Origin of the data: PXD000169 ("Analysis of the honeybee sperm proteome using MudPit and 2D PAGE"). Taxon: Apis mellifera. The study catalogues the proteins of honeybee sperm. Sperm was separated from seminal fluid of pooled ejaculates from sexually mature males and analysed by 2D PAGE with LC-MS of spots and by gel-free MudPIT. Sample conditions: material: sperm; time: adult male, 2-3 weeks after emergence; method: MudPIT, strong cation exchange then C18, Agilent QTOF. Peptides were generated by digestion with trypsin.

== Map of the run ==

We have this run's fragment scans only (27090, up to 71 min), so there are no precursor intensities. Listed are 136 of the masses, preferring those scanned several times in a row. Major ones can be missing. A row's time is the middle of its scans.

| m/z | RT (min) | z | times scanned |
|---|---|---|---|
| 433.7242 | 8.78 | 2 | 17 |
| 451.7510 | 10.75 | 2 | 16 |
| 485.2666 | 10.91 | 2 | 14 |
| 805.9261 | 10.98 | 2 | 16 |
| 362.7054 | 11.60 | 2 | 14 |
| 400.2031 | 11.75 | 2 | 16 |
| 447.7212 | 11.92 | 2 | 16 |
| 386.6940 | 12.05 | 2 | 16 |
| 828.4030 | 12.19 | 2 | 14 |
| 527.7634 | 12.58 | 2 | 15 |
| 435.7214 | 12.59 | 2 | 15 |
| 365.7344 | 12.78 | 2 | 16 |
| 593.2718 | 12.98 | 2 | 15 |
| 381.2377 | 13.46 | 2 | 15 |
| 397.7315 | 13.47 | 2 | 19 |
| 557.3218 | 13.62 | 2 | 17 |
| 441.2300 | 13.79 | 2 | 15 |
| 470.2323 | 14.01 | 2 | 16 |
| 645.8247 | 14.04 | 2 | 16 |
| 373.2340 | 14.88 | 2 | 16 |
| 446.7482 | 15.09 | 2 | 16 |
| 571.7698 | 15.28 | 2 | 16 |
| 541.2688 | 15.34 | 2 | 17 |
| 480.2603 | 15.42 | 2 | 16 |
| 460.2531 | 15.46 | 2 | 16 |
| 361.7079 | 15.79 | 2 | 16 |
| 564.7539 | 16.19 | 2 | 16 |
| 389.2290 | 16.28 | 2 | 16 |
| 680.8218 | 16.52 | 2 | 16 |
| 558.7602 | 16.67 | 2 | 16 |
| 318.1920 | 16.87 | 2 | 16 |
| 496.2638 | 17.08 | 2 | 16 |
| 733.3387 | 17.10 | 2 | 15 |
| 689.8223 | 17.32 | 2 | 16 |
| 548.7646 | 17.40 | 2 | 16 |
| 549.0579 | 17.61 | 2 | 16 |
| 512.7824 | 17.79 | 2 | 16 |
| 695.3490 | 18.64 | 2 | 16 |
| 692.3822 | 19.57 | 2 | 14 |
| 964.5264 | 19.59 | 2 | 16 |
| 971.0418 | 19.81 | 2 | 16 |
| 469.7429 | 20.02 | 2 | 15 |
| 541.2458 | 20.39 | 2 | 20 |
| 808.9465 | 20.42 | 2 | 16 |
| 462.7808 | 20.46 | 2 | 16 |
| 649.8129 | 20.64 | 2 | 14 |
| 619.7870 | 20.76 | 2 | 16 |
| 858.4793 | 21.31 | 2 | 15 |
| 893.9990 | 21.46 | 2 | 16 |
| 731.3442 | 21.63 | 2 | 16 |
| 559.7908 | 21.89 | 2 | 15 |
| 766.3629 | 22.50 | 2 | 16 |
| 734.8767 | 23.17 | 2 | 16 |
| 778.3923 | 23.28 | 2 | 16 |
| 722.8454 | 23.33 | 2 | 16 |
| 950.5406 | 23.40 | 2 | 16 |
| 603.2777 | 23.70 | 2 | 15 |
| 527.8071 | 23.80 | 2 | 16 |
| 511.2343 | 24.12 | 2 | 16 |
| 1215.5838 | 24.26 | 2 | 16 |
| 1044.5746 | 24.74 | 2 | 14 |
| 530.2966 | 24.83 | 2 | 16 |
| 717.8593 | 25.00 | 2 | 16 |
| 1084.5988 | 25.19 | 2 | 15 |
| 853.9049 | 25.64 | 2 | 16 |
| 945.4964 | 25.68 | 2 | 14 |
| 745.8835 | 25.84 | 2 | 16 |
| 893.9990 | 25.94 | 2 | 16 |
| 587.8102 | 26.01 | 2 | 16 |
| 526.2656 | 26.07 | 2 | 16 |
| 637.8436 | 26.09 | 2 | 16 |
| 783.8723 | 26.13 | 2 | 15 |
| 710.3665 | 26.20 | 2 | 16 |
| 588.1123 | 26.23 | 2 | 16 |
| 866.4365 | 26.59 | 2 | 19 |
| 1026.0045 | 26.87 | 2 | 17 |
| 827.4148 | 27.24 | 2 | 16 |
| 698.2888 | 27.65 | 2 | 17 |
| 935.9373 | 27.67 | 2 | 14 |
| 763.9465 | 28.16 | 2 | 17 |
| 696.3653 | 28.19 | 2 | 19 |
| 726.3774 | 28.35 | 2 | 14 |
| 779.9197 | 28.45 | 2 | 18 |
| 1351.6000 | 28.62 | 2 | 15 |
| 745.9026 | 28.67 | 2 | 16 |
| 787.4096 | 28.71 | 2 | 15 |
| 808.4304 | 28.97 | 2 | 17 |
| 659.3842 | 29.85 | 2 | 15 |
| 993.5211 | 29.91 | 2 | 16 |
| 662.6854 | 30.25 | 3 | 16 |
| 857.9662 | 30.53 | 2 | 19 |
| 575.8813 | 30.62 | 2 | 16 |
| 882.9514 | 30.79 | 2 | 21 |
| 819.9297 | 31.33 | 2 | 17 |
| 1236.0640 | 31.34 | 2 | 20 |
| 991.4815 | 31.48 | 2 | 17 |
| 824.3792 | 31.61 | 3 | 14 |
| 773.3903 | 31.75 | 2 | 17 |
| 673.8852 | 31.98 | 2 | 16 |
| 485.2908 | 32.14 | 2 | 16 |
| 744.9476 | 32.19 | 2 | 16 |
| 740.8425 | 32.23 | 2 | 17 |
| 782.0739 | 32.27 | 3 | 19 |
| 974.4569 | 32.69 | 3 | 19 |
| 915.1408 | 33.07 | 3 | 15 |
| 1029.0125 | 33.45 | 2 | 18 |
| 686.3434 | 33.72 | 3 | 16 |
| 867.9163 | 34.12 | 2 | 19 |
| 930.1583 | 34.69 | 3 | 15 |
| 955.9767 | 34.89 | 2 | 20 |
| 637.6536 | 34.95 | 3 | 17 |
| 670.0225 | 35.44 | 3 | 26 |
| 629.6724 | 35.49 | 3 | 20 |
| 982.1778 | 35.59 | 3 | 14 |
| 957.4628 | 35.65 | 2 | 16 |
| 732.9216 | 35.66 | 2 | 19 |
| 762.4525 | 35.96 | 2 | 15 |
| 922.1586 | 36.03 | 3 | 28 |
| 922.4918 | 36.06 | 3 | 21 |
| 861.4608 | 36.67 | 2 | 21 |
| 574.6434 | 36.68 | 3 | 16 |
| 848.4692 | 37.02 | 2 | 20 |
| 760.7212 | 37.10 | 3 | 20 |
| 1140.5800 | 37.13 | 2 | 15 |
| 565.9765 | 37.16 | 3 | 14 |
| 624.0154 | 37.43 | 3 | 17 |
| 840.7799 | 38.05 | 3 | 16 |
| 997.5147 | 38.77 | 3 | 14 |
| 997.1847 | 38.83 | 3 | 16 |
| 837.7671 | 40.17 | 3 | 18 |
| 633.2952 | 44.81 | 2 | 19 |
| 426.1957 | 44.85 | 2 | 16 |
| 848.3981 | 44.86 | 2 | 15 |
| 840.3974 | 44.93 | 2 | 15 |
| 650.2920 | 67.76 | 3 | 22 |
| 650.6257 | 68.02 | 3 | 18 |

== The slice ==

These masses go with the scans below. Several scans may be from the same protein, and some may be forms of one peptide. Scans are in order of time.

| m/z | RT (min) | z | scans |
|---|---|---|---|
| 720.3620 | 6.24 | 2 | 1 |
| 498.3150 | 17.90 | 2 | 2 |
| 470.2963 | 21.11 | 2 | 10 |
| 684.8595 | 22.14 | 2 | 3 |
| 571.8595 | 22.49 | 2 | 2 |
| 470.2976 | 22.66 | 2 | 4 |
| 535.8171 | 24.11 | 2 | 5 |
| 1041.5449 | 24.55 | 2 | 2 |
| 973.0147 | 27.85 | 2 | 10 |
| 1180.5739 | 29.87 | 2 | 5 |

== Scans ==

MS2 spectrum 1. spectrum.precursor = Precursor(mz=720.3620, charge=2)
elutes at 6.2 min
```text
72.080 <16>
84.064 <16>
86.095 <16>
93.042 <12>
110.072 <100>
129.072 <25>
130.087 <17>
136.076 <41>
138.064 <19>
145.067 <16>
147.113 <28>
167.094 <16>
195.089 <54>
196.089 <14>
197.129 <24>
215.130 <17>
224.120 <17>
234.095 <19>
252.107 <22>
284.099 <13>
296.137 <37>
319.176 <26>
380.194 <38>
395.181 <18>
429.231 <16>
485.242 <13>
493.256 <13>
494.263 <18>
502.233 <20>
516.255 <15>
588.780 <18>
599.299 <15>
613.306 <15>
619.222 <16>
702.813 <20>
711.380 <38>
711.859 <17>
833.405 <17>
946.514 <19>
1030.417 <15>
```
Annotation: {"y9": 833.405, "y10": 946.514, "b2": 252.107, "b3": 380.194, "b4": 494.263, "b2-H2O": 234.095, "a2": 224.120, "parent-H2O^2": 711.380, "parent-NH3^2": 711.859, "immonium V": 72.080, "immonium L/I": 86.095, "immonium H": 110.072}
Top candidate: HNKNLAQTTVDAGA (prob. 60%)
Source protein: Sperm-associated antigen 6 isoform X1 (411495, A0A7M7R5I7), if the peptide is right

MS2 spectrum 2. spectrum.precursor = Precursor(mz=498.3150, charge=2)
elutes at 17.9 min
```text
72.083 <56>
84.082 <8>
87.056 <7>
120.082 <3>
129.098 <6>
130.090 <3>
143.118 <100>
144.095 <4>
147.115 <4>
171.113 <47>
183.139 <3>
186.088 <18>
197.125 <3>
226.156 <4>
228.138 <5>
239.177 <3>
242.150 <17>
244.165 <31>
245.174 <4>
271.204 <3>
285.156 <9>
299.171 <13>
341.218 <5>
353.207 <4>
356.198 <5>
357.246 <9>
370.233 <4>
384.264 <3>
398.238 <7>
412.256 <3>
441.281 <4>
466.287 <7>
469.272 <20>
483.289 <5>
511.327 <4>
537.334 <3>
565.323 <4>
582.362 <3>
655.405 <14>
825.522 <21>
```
Annotation: {"y1": 147.115, "y2": 244.165, "y3": 357.246, "y6": 655.405, "y8": 825.522, "b2": 171.113, "b3": 242.150, "b4": 341.218, "b5": 412.256, "y1-NH3": 130.090, "y2-H2O": 226.156, "a2": 143.118, "a5": 384.264, "internal AN": 186.088, "internal NI": 228.138, "internal VAN": 285.156, "internal ANI": 299.171, "internal AVAN": 356.198, "internal VANI": 398.238, "immonium V": 72.083, "immonium K-NH3": 84.082, "immonium N": 87.056}
Top candidate: AVAVANILPK (prob. 99%)
Source protein: Sperm-associated antigen 6 isoform X1 (411495, A0A7M7R5I7)

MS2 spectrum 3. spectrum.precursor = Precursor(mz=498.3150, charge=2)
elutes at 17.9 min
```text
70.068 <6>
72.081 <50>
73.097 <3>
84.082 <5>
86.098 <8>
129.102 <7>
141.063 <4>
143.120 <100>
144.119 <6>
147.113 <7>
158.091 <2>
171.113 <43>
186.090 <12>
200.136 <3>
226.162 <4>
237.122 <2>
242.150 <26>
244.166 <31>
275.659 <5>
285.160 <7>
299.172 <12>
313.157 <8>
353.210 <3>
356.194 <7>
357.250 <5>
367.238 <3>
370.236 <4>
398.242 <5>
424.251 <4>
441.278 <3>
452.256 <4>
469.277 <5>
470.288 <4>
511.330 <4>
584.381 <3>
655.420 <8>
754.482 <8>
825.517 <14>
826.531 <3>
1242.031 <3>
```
The same precursor as scan 2 and at about the same time. Recurring here: scan 2's b2, b3, y1, y2, y3, y6 and y8.
Annotation: {"y1": 147.113, "y2": 244.166, "y3": 357.250, "y5": 584.381, "y6": 655.420, "y7": 754.482, "y8": 825.517, "b2": 171.113, "b3": 242.150, "y1-H2O": 129.102, "a2": 143.120, "internal AN-CO": 158.091, "internal AN": 186.090, "internal VAN": 285.160, "internal ANI": 299.172, "internal AVAN": 356.194, "internal VANI": 398.242, "immonium V": 72.081, "immonium K-NH3": 84.082, "immonium L/I": 86.098, "y8 isotope": 826.531}
Top candidate: AVAVANILPK (prob. 99%)
Source protein: Sperm-associated antigen 6 isoform X1 (411495, A0A7M7R5I7)

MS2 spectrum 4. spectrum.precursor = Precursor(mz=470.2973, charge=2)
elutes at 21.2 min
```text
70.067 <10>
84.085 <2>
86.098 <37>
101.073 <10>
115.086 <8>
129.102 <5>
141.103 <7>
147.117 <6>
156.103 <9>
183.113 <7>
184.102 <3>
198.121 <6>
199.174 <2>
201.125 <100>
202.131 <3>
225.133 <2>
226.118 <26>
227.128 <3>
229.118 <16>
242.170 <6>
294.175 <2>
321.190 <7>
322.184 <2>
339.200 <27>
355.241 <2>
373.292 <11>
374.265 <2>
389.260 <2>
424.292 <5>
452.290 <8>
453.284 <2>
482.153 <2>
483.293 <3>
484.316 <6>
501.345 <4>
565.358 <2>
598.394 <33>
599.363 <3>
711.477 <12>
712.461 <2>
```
Annotation: {"y1": 147.117, "y3": 373.292, "y4": 501.345, "y5": 598.394, "y6": 711.477, "b2": 229.118, "y1-H2O": 129.102, "y4-NH3": 484.316, "a2": 201.125, "internal PQ-CO": 198.121, "internal PQ": 226.118, "internal LPQ": 339.200, "internal QLL": 355.241, "internal ILPQ": 452.290, "immonium P": 70.067, "immonium L/I": 86.098, "immonium Q": 101.073, "a2 isotope": 202.131}
Top candidate: DILPQLLK (prob. 99%)
Source protein: Sperm-associated antigen 6 isoform X1 (411495, A0A7M7R5I7)

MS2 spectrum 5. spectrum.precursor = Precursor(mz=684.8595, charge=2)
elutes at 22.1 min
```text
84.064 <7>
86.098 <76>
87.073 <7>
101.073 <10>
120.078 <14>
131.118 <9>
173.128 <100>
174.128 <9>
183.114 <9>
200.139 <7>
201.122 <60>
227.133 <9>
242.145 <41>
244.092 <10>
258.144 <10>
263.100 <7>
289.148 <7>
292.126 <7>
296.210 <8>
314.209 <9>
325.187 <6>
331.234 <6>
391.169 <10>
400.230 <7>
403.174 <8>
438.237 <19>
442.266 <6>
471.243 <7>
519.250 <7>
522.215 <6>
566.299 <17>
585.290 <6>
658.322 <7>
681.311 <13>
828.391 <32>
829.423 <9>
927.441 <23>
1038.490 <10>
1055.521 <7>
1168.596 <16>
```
Annotation: {"y3": 438.237, "y4": 566.299, "y5": 681.311, "y6": 828.391, "y7": 927.441, "y8": 1055.521, "y9": 1168.596, "b2": 201.122, "b3": 314.209, "b4": 442.266, "y2-NH3": 258.144, "y8-NH3": 1038.490, "y8-H2O^2": 519.250, "b2-H2O": 183.114, "a2": 173.128, "internal LQ": 242.145, "internal DQ": 244.092, "internal FD": 263.100, "internal QY": 292.126, "immonium L/I": 86.098, "immonium Q": 101.073, "a2 isotope": 174.128}
Top candidate: SILQVFDQYQK (prob. 99%)
Source protein: Sperm-associated antigen 6 isoform X1 (411495, A0A7M7R5I7)

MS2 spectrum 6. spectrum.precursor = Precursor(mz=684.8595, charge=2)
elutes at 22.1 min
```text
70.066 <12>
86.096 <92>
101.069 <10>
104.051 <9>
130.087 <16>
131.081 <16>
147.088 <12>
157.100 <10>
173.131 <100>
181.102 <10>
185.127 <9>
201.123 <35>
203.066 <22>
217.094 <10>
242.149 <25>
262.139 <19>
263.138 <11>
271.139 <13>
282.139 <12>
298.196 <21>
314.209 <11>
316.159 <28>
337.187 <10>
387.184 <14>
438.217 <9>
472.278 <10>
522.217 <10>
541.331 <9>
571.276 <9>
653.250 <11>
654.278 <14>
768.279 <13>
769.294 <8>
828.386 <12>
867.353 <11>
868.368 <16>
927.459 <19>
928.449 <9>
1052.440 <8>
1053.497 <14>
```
The same precursor as scan 5 and at about the same time. Shared peaks include that scan's b2, b3, y6 and y7.
Annotation: {"y6": 828.386, "y7": 927.459, "b2": 201.123, "b3": 314.209, "b5": 541.331, "y1-NH3": 130.087, "a2": 173.131, "internal LQ": 242.149, "immonium L/I": 86.096, "immonium Q": 101.069, "y7 isotope": 928.449}
Top candidate: SILQVFDQYQK (prob. 85%)
Source protein: Sperm-associated antigen 6 isoform X1 (411495, A0A7M7R5I7)

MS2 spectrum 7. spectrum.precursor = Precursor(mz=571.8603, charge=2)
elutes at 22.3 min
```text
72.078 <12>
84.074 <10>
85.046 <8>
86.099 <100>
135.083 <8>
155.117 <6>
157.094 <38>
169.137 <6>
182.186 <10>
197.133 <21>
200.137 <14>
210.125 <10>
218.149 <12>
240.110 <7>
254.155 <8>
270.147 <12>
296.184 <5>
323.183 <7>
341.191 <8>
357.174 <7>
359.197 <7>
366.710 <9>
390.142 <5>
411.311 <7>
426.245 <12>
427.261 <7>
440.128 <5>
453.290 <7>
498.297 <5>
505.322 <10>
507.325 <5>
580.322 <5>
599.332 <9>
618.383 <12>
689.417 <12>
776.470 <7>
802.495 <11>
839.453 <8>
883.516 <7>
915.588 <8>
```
Annotation: {"y2": 218.149, "y6": 618.383, "y7": 689.417, "y8": 802.495, "y9": 915.588, "b2-H2O": 210.125, "b5-H2O": 507.325, "a2": 200.137, "internal ALSS": 359.197, "immonium V": 72.078, "immonium L/I": 86.099}
Top candidate: QVLLALSSIAK (prob. 99%)
Source protein: Sperm-associated antigen 6 isoform X1 (411495, A0A7M7R5I7)

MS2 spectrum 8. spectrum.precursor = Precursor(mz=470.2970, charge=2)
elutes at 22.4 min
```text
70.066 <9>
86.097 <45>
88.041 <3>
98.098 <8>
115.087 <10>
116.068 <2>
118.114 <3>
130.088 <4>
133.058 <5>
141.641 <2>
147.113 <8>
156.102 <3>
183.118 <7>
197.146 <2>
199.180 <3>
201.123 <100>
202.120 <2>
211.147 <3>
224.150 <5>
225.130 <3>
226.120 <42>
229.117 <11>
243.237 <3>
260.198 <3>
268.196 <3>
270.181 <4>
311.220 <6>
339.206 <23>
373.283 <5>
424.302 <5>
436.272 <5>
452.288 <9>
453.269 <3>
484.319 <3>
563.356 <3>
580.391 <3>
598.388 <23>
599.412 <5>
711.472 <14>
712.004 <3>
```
Same precursor as scan 4. Recurring here: scan 4's b2, y1, y3, y5 and y6.
Annotation: {"y1": 147.113, "y2": 260.198, "y3": 373.283, "y5": 598.388, "y6": 711.472, "b2": 229.117, "y1-NH3": 130.088, "y4-NH3": 484.319, "a1": 88.041, "a2": 201.123, "internal LP": 211.147, "internal PQ": 226.120, "internal LPQ": 339.206, "internal ILPQ": 452.288, "immonium P": 70.066, "immonium L/I": 86.097}
Top candidate: DILPQLLK (prob. 99%)
Source protein: Sperm-associated antigen 6 isoform X1 (411495, A0A7M7R5I7)

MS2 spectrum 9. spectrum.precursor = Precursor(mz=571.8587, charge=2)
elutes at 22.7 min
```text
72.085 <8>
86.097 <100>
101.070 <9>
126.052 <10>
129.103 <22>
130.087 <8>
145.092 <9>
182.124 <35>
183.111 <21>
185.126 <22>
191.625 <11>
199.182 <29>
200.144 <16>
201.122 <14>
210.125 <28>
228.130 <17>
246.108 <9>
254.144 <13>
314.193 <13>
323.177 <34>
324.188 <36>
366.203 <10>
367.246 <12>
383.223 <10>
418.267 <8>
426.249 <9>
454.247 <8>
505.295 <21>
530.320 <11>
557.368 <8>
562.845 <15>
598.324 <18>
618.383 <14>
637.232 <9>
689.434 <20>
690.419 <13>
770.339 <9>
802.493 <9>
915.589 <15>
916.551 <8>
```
The same precursor as scan 7 and at about the same time. Recurring here: scan 7's y6, y8 and y9.
Annotation: {"y4": 418.267, "y5": 505.295, "y6": 618.383, "y7": 689.434, "y8": 802.493, "y9": 915.589, "b2": 228.130, "y1-H2O": 129.103, "y1-NH3": 130.087, "y2-NH3": 201.122, "b2-H2O": 210.125, "b3-NH3": 324.188, "a1": 101.070, "a2": 200.144, "parent-H2O^2": 562.845, "internal LA": 185.126, "immonium L/I": 86.097}
Top candidate: QVLLALSSIAK (prob. 99%)
Source protein: Sperm-associated antigen 6 isoform X1 (411495, A0A7M7R5I7)

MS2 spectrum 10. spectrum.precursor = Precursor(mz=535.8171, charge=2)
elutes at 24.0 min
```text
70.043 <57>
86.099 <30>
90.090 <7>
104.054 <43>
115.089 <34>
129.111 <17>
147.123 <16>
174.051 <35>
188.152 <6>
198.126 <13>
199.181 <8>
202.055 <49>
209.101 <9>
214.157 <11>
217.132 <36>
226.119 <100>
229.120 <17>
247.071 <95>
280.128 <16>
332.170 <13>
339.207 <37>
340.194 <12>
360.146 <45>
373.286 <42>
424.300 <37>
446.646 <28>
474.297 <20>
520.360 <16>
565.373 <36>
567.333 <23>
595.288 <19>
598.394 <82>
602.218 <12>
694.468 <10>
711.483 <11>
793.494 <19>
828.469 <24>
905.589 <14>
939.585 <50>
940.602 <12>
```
Compared with scan 4, this peptide measures about 131.04 Da heavier. The peaks in common include that scan's y3, y5 and y6.
Annotation: {"y3": 373.286, "y5": 598.394, "y6": 711.483, "y8": 939.585, "b2": 247.071, "b3": 360.146, "y6-NH3": 694.468, "a3": 332.170, "internal LPQ": 339.207, "immonium L/I": 86.099, "immonium M": 104.054, "y8 isotope": 940.602}
Top candidate: MDILPQLLK (prob. 99%)
Source protein: Sperm-associated antigen 6 isoform X1 (411495, A0A7M7R5I7)

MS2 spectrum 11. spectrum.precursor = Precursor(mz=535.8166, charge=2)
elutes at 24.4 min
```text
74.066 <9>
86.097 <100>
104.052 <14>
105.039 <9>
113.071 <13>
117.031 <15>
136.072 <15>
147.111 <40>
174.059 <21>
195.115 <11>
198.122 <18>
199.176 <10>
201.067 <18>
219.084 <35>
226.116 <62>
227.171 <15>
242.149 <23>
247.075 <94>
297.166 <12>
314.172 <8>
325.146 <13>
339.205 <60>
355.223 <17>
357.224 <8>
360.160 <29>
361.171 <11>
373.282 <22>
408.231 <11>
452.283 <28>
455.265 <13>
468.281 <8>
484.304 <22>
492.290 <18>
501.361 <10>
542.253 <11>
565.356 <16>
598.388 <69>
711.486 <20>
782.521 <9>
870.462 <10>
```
The same precursor as scan 10 and at about the same time. The peaks in common include scan 10's b2, y3, y5 and y6.
Annotation: {"y1": 147.111, "y3": 373.282, "y5": 598.388, "y6": 711.486, "b2": 247.075, "b3": 360.160, "y4-NH3": 484.304, "a2": 219.084, "internal PQ-CO": 198.122, "internal PQ": 226.116, "internal IL": 227.171, "internal QL": 242.149, "internal LPQ": 339.205, "internal ILPQ": 452.283, "immonium L/I": 86.097, "immonium M": 104.052}
Top candidate: MDILPQLLK (prob. 99%)
Source protein: Sperm-associated antigen 6 isoform X1 (411495, A0A7M7R5I7)

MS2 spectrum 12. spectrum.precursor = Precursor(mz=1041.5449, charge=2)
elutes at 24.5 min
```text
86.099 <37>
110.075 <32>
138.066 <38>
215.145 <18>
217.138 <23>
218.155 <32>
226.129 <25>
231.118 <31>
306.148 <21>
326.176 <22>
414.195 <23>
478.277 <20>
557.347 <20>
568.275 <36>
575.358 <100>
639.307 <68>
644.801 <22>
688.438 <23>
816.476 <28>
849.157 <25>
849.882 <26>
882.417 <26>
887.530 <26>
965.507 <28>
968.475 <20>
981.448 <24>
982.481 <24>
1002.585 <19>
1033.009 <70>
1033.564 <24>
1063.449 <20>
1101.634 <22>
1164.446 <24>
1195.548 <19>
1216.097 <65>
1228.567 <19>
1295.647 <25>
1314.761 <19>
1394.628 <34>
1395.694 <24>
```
Annotation: {"y2": 218.155, "y5": 575.358, "y6": 688.438, "y8": 816.476, "y9": 887.530, "y10": 1002.585, "y11": 1101.634, "y13": 1314.761, "b5": 568.275, "b6": 639.307, "b8": 882.417, "b9": 981.448, "b11": 1195.548, "b14": 1394.628, "b19^2": 968.475, "a1": 110.075, "parent-NH3^2": 1033.009, "internal AENV": 414.195, "immonium L/I": 86.099}
Top candidate: HSTELAENVVDAGAIPFLAK (prob. 99%)
Source protein: Sperm-associated antigen 6 isoform X1 (411495, A0A7M7R5I7)

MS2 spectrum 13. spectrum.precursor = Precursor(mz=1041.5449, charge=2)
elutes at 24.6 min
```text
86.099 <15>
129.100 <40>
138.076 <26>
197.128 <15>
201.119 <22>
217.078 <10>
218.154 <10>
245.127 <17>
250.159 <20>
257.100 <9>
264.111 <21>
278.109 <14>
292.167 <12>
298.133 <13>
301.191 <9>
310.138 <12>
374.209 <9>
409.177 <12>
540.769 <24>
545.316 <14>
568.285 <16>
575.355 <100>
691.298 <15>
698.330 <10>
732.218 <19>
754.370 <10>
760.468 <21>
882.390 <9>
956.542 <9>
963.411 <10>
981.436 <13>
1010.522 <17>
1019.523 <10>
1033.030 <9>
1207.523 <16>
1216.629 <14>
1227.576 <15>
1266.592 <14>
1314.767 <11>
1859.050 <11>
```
Same precursor as scan 12 and at about the same time. Shared peaks include scan 12's b5, b9, y2, y5 and y13.
Annotation: {"y2": 218.154, "y5": 575.355, "y13": 1314.767, "b5": 568.285, "b8": 882.390, "b9": 981.436, "b10^2": 540.769, "b12": 1266.592, "b15^2": 754.370, "y1-H2O": 129.100, "y2-NH3": 201.119, "parent-NH3^2": 1033.030, "immonium L/I": 86.099}
Top candidate: HSTELAENVVDAGAIPFLAK (prob. 90%)
Source protein: Sperm-associated antigen 6 isoform X1 (411495, A0A7M7R5I7)

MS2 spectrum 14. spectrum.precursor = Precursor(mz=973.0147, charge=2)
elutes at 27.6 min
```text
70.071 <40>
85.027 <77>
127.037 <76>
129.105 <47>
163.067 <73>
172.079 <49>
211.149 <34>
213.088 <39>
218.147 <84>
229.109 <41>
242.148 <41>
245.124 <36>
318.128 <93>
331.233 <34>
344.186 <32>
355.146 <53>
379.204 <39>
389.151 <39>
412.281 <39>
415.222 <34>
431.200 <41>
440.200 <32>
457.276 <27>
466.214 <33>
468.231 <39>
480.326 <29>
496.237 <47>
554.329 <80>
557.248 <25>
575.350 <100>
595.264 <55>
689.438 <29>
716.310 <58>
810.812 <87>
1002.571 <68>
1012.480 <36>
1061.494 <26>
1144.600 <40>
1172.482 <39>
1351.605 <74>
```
Annotation: {"y2": 218.147, "y3": 331.233, "y5": 575.350, "y10": 1002.571, "b3": 318.128, "b4": 431.200, "internal GAI": 242.148, "internal TELA": 415.222}
Top candidate: STELAENVVDAGAIPFLAK (prob. 90%)
Source protein: Sperm-associated antigen 6 isoform X1 (411495, A0A7M7R5I7)

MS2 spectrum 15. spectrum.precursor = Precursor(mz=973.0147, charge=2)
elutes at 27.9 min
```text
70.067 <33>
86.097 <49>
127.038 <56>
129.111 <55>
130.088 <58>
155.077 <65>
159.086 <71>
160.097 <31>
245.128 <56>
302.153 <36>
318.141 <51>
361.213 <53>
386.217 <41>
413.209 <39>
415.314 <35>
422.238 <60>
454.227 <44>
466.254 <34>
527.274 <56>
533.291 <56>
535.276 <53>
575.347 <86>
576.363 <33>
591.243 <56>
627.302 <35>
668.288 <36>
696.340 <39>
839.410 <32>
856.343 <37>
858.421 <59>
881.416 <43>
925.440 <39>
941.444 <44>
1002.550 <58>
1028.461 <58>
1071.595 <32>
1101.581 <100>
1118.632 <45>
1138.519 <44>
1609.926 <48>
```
Annotation: {"y5": 575.347, "y10": 1002.550, "b3": 318.141, "y1-NH3": 130.088, "y16-H2O": 1609.926, "b4-H2O": 413.209, "b9-H2O": 925.440, "immonium P": 70.067, "immonium L/I": 86.097}
Top candidate: STELAENVVDAGAIPFLAK (prob. 60%)
Source protein: Sperm-associated antigen 6 isoform X1 (411495, A0A7M7R5I7), if the peptide is right

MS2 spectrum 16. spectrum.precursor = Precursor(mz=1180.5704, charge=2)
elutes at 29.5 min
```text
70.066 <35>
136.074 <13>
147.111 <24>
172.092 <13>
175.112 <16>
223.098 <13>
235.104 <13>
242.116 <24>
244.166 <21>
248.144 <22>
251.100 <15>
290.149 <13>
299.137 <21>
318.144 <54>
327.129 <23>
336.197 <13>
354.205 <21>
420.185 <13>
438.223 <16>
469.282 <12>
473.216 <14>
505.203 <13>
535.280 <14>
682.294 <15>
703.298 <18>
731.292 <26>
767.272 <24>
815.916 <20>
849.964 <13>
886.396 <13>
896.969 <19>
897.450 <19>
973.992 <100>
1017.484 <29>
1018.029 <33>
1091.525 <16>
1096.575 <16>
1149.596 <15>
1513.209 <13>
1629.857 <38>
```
Annotation: {"y1": 147.111, "y2": 244.166, "y4": 535.280, "y9": 1091.525, "y14": 1629.857, "y15^2": 896.969, "y17^2": 973.992, "y18^2": 1017.484, "b2": 327.129, "b6": 731.292, "y3-H2O": 354.205, "a2": 299.137, "a6": 703.298, "internal YS": 251.100, "internal PGY": 318.144, "internal QYQ": 420.185, "immonium P": 70.066, "immonium Y": 136.074}
Top candidate: YYSPGYPNTLLEAVEQYQPK (prob. 90%)
Source protein: Sperm-associated antigen 6 isoform X1 (411495, A0A7M7R5I7)

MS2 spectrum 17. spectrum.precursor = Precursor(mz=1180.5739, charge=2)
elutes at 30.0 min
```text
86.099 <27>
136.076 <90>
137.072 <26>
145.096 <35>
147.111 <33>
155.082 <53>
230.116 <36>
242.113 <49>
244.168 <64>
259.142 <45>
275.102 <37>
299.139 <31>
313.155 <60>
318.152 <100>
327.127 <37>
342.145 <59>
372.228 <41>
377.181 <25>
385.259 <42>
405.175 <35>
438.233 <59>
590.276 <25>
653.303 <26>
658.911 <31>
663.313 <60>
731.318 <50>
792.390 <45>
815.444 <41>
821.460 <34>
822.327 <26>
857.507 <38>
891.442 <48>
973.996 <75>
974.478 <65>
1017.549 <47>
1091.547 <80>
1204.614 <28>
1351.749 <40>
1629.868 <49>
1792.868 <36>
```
The same precursor as scan 16 and at about the same time. Recurring here: scan 16's b2, y1, y2, y9, y14 and y17^2.
Annotation: {"y1": 147.111, "y2": 244.168, "y3": 372.228, "y6": 792.390, "y7": 891.442, "y9": 1091.547, "y10": 1204.614, "y14": 1629.868, "y14^2": 815.444, "y15": 1792.868, "y17^2": 973.996, "y18^2": 1017.549, "b2": 327.127, "b6": 731.318, "a2": 299.139, "internal PG": 155.082, "internal SPG": 242.113, "internal PNT": 313.155, "internal PGY": 318.152, "internal YSPG": 405.175, "immonium L/I": 86.099, "immonium Y": 136.076}
Top candidate: YYSPGYPNTLLEAVEQYQPK (prob. 99%)
Source protein: Sperm-associated antigen 6 isoform X1 (411495, A0A7M7R5I7)

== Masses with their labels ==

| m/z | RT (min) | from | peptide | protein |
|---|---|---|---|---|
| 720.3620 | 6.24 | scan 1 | HNKNLAQTTVDAGA (uncertain) | Sperm-associated antigen 6 isoform X1 (A0A7M7R5I7), if the peptide is right |
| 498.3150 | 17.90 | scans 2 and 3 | AVAVANILPK | Sperm-associated antigen 6 isoform X1 (A0A7M7R5I7) |
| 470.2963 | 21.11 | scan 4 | DILPQLLK | Sperm-associated antigen 6 isoform X1 (A0A7M7R5I7) |
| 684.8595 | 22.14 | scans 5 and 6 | SILQVFDQYQK | Sperm-associated antigen 6 isoform X1 (A0A7M7R5I7) |
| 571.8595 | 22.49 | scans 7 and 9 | QVLLALSSIAK | Sperm-associated antigen 6 isoform X1 (A0A7M7R5I7) |
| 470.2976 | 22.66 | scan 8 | DILPQLLK | Sperm-associated antigen 6 isoform X1 (A0A7M7R5I7) |
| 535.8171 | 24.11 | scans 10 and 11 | MDILPQLLK | Sperm-associated antigen 6 isoform X1 (A0A7M7R5I7) |
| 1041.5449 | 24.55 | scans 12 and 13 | HSTELAENVVDAGAIPFLAK | Sperm-associated antigen 6 isoform X1 (A0A7M7R5I7) |
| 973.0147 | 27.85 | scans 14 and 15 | STELAENVVDAGAIPFLAK | Sperm-associated antigen 6 isoform X1 (A0A7M7R5I7) |
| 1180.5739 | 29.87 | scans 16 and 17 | YYSPGYPNTLLEAVEQYQPK | Sperm-associated antigen 6 isoform X1 (A0A7M7R5I7) |

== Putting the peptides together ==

- Scans 2, 3, 4, 5, 6, 7, 8, 9, 10, 11, 12, 13, 14, 16 and 17: 8 peptides of Sperm-associated antigen 6 isoform X1 (411495, A0A7M7R5I7). These scans cover residues 5-15, 82-90, 197-216, 228-238, 373-382 and 488-507 of its 535 residues. Scans 1 and 15 may belong here too.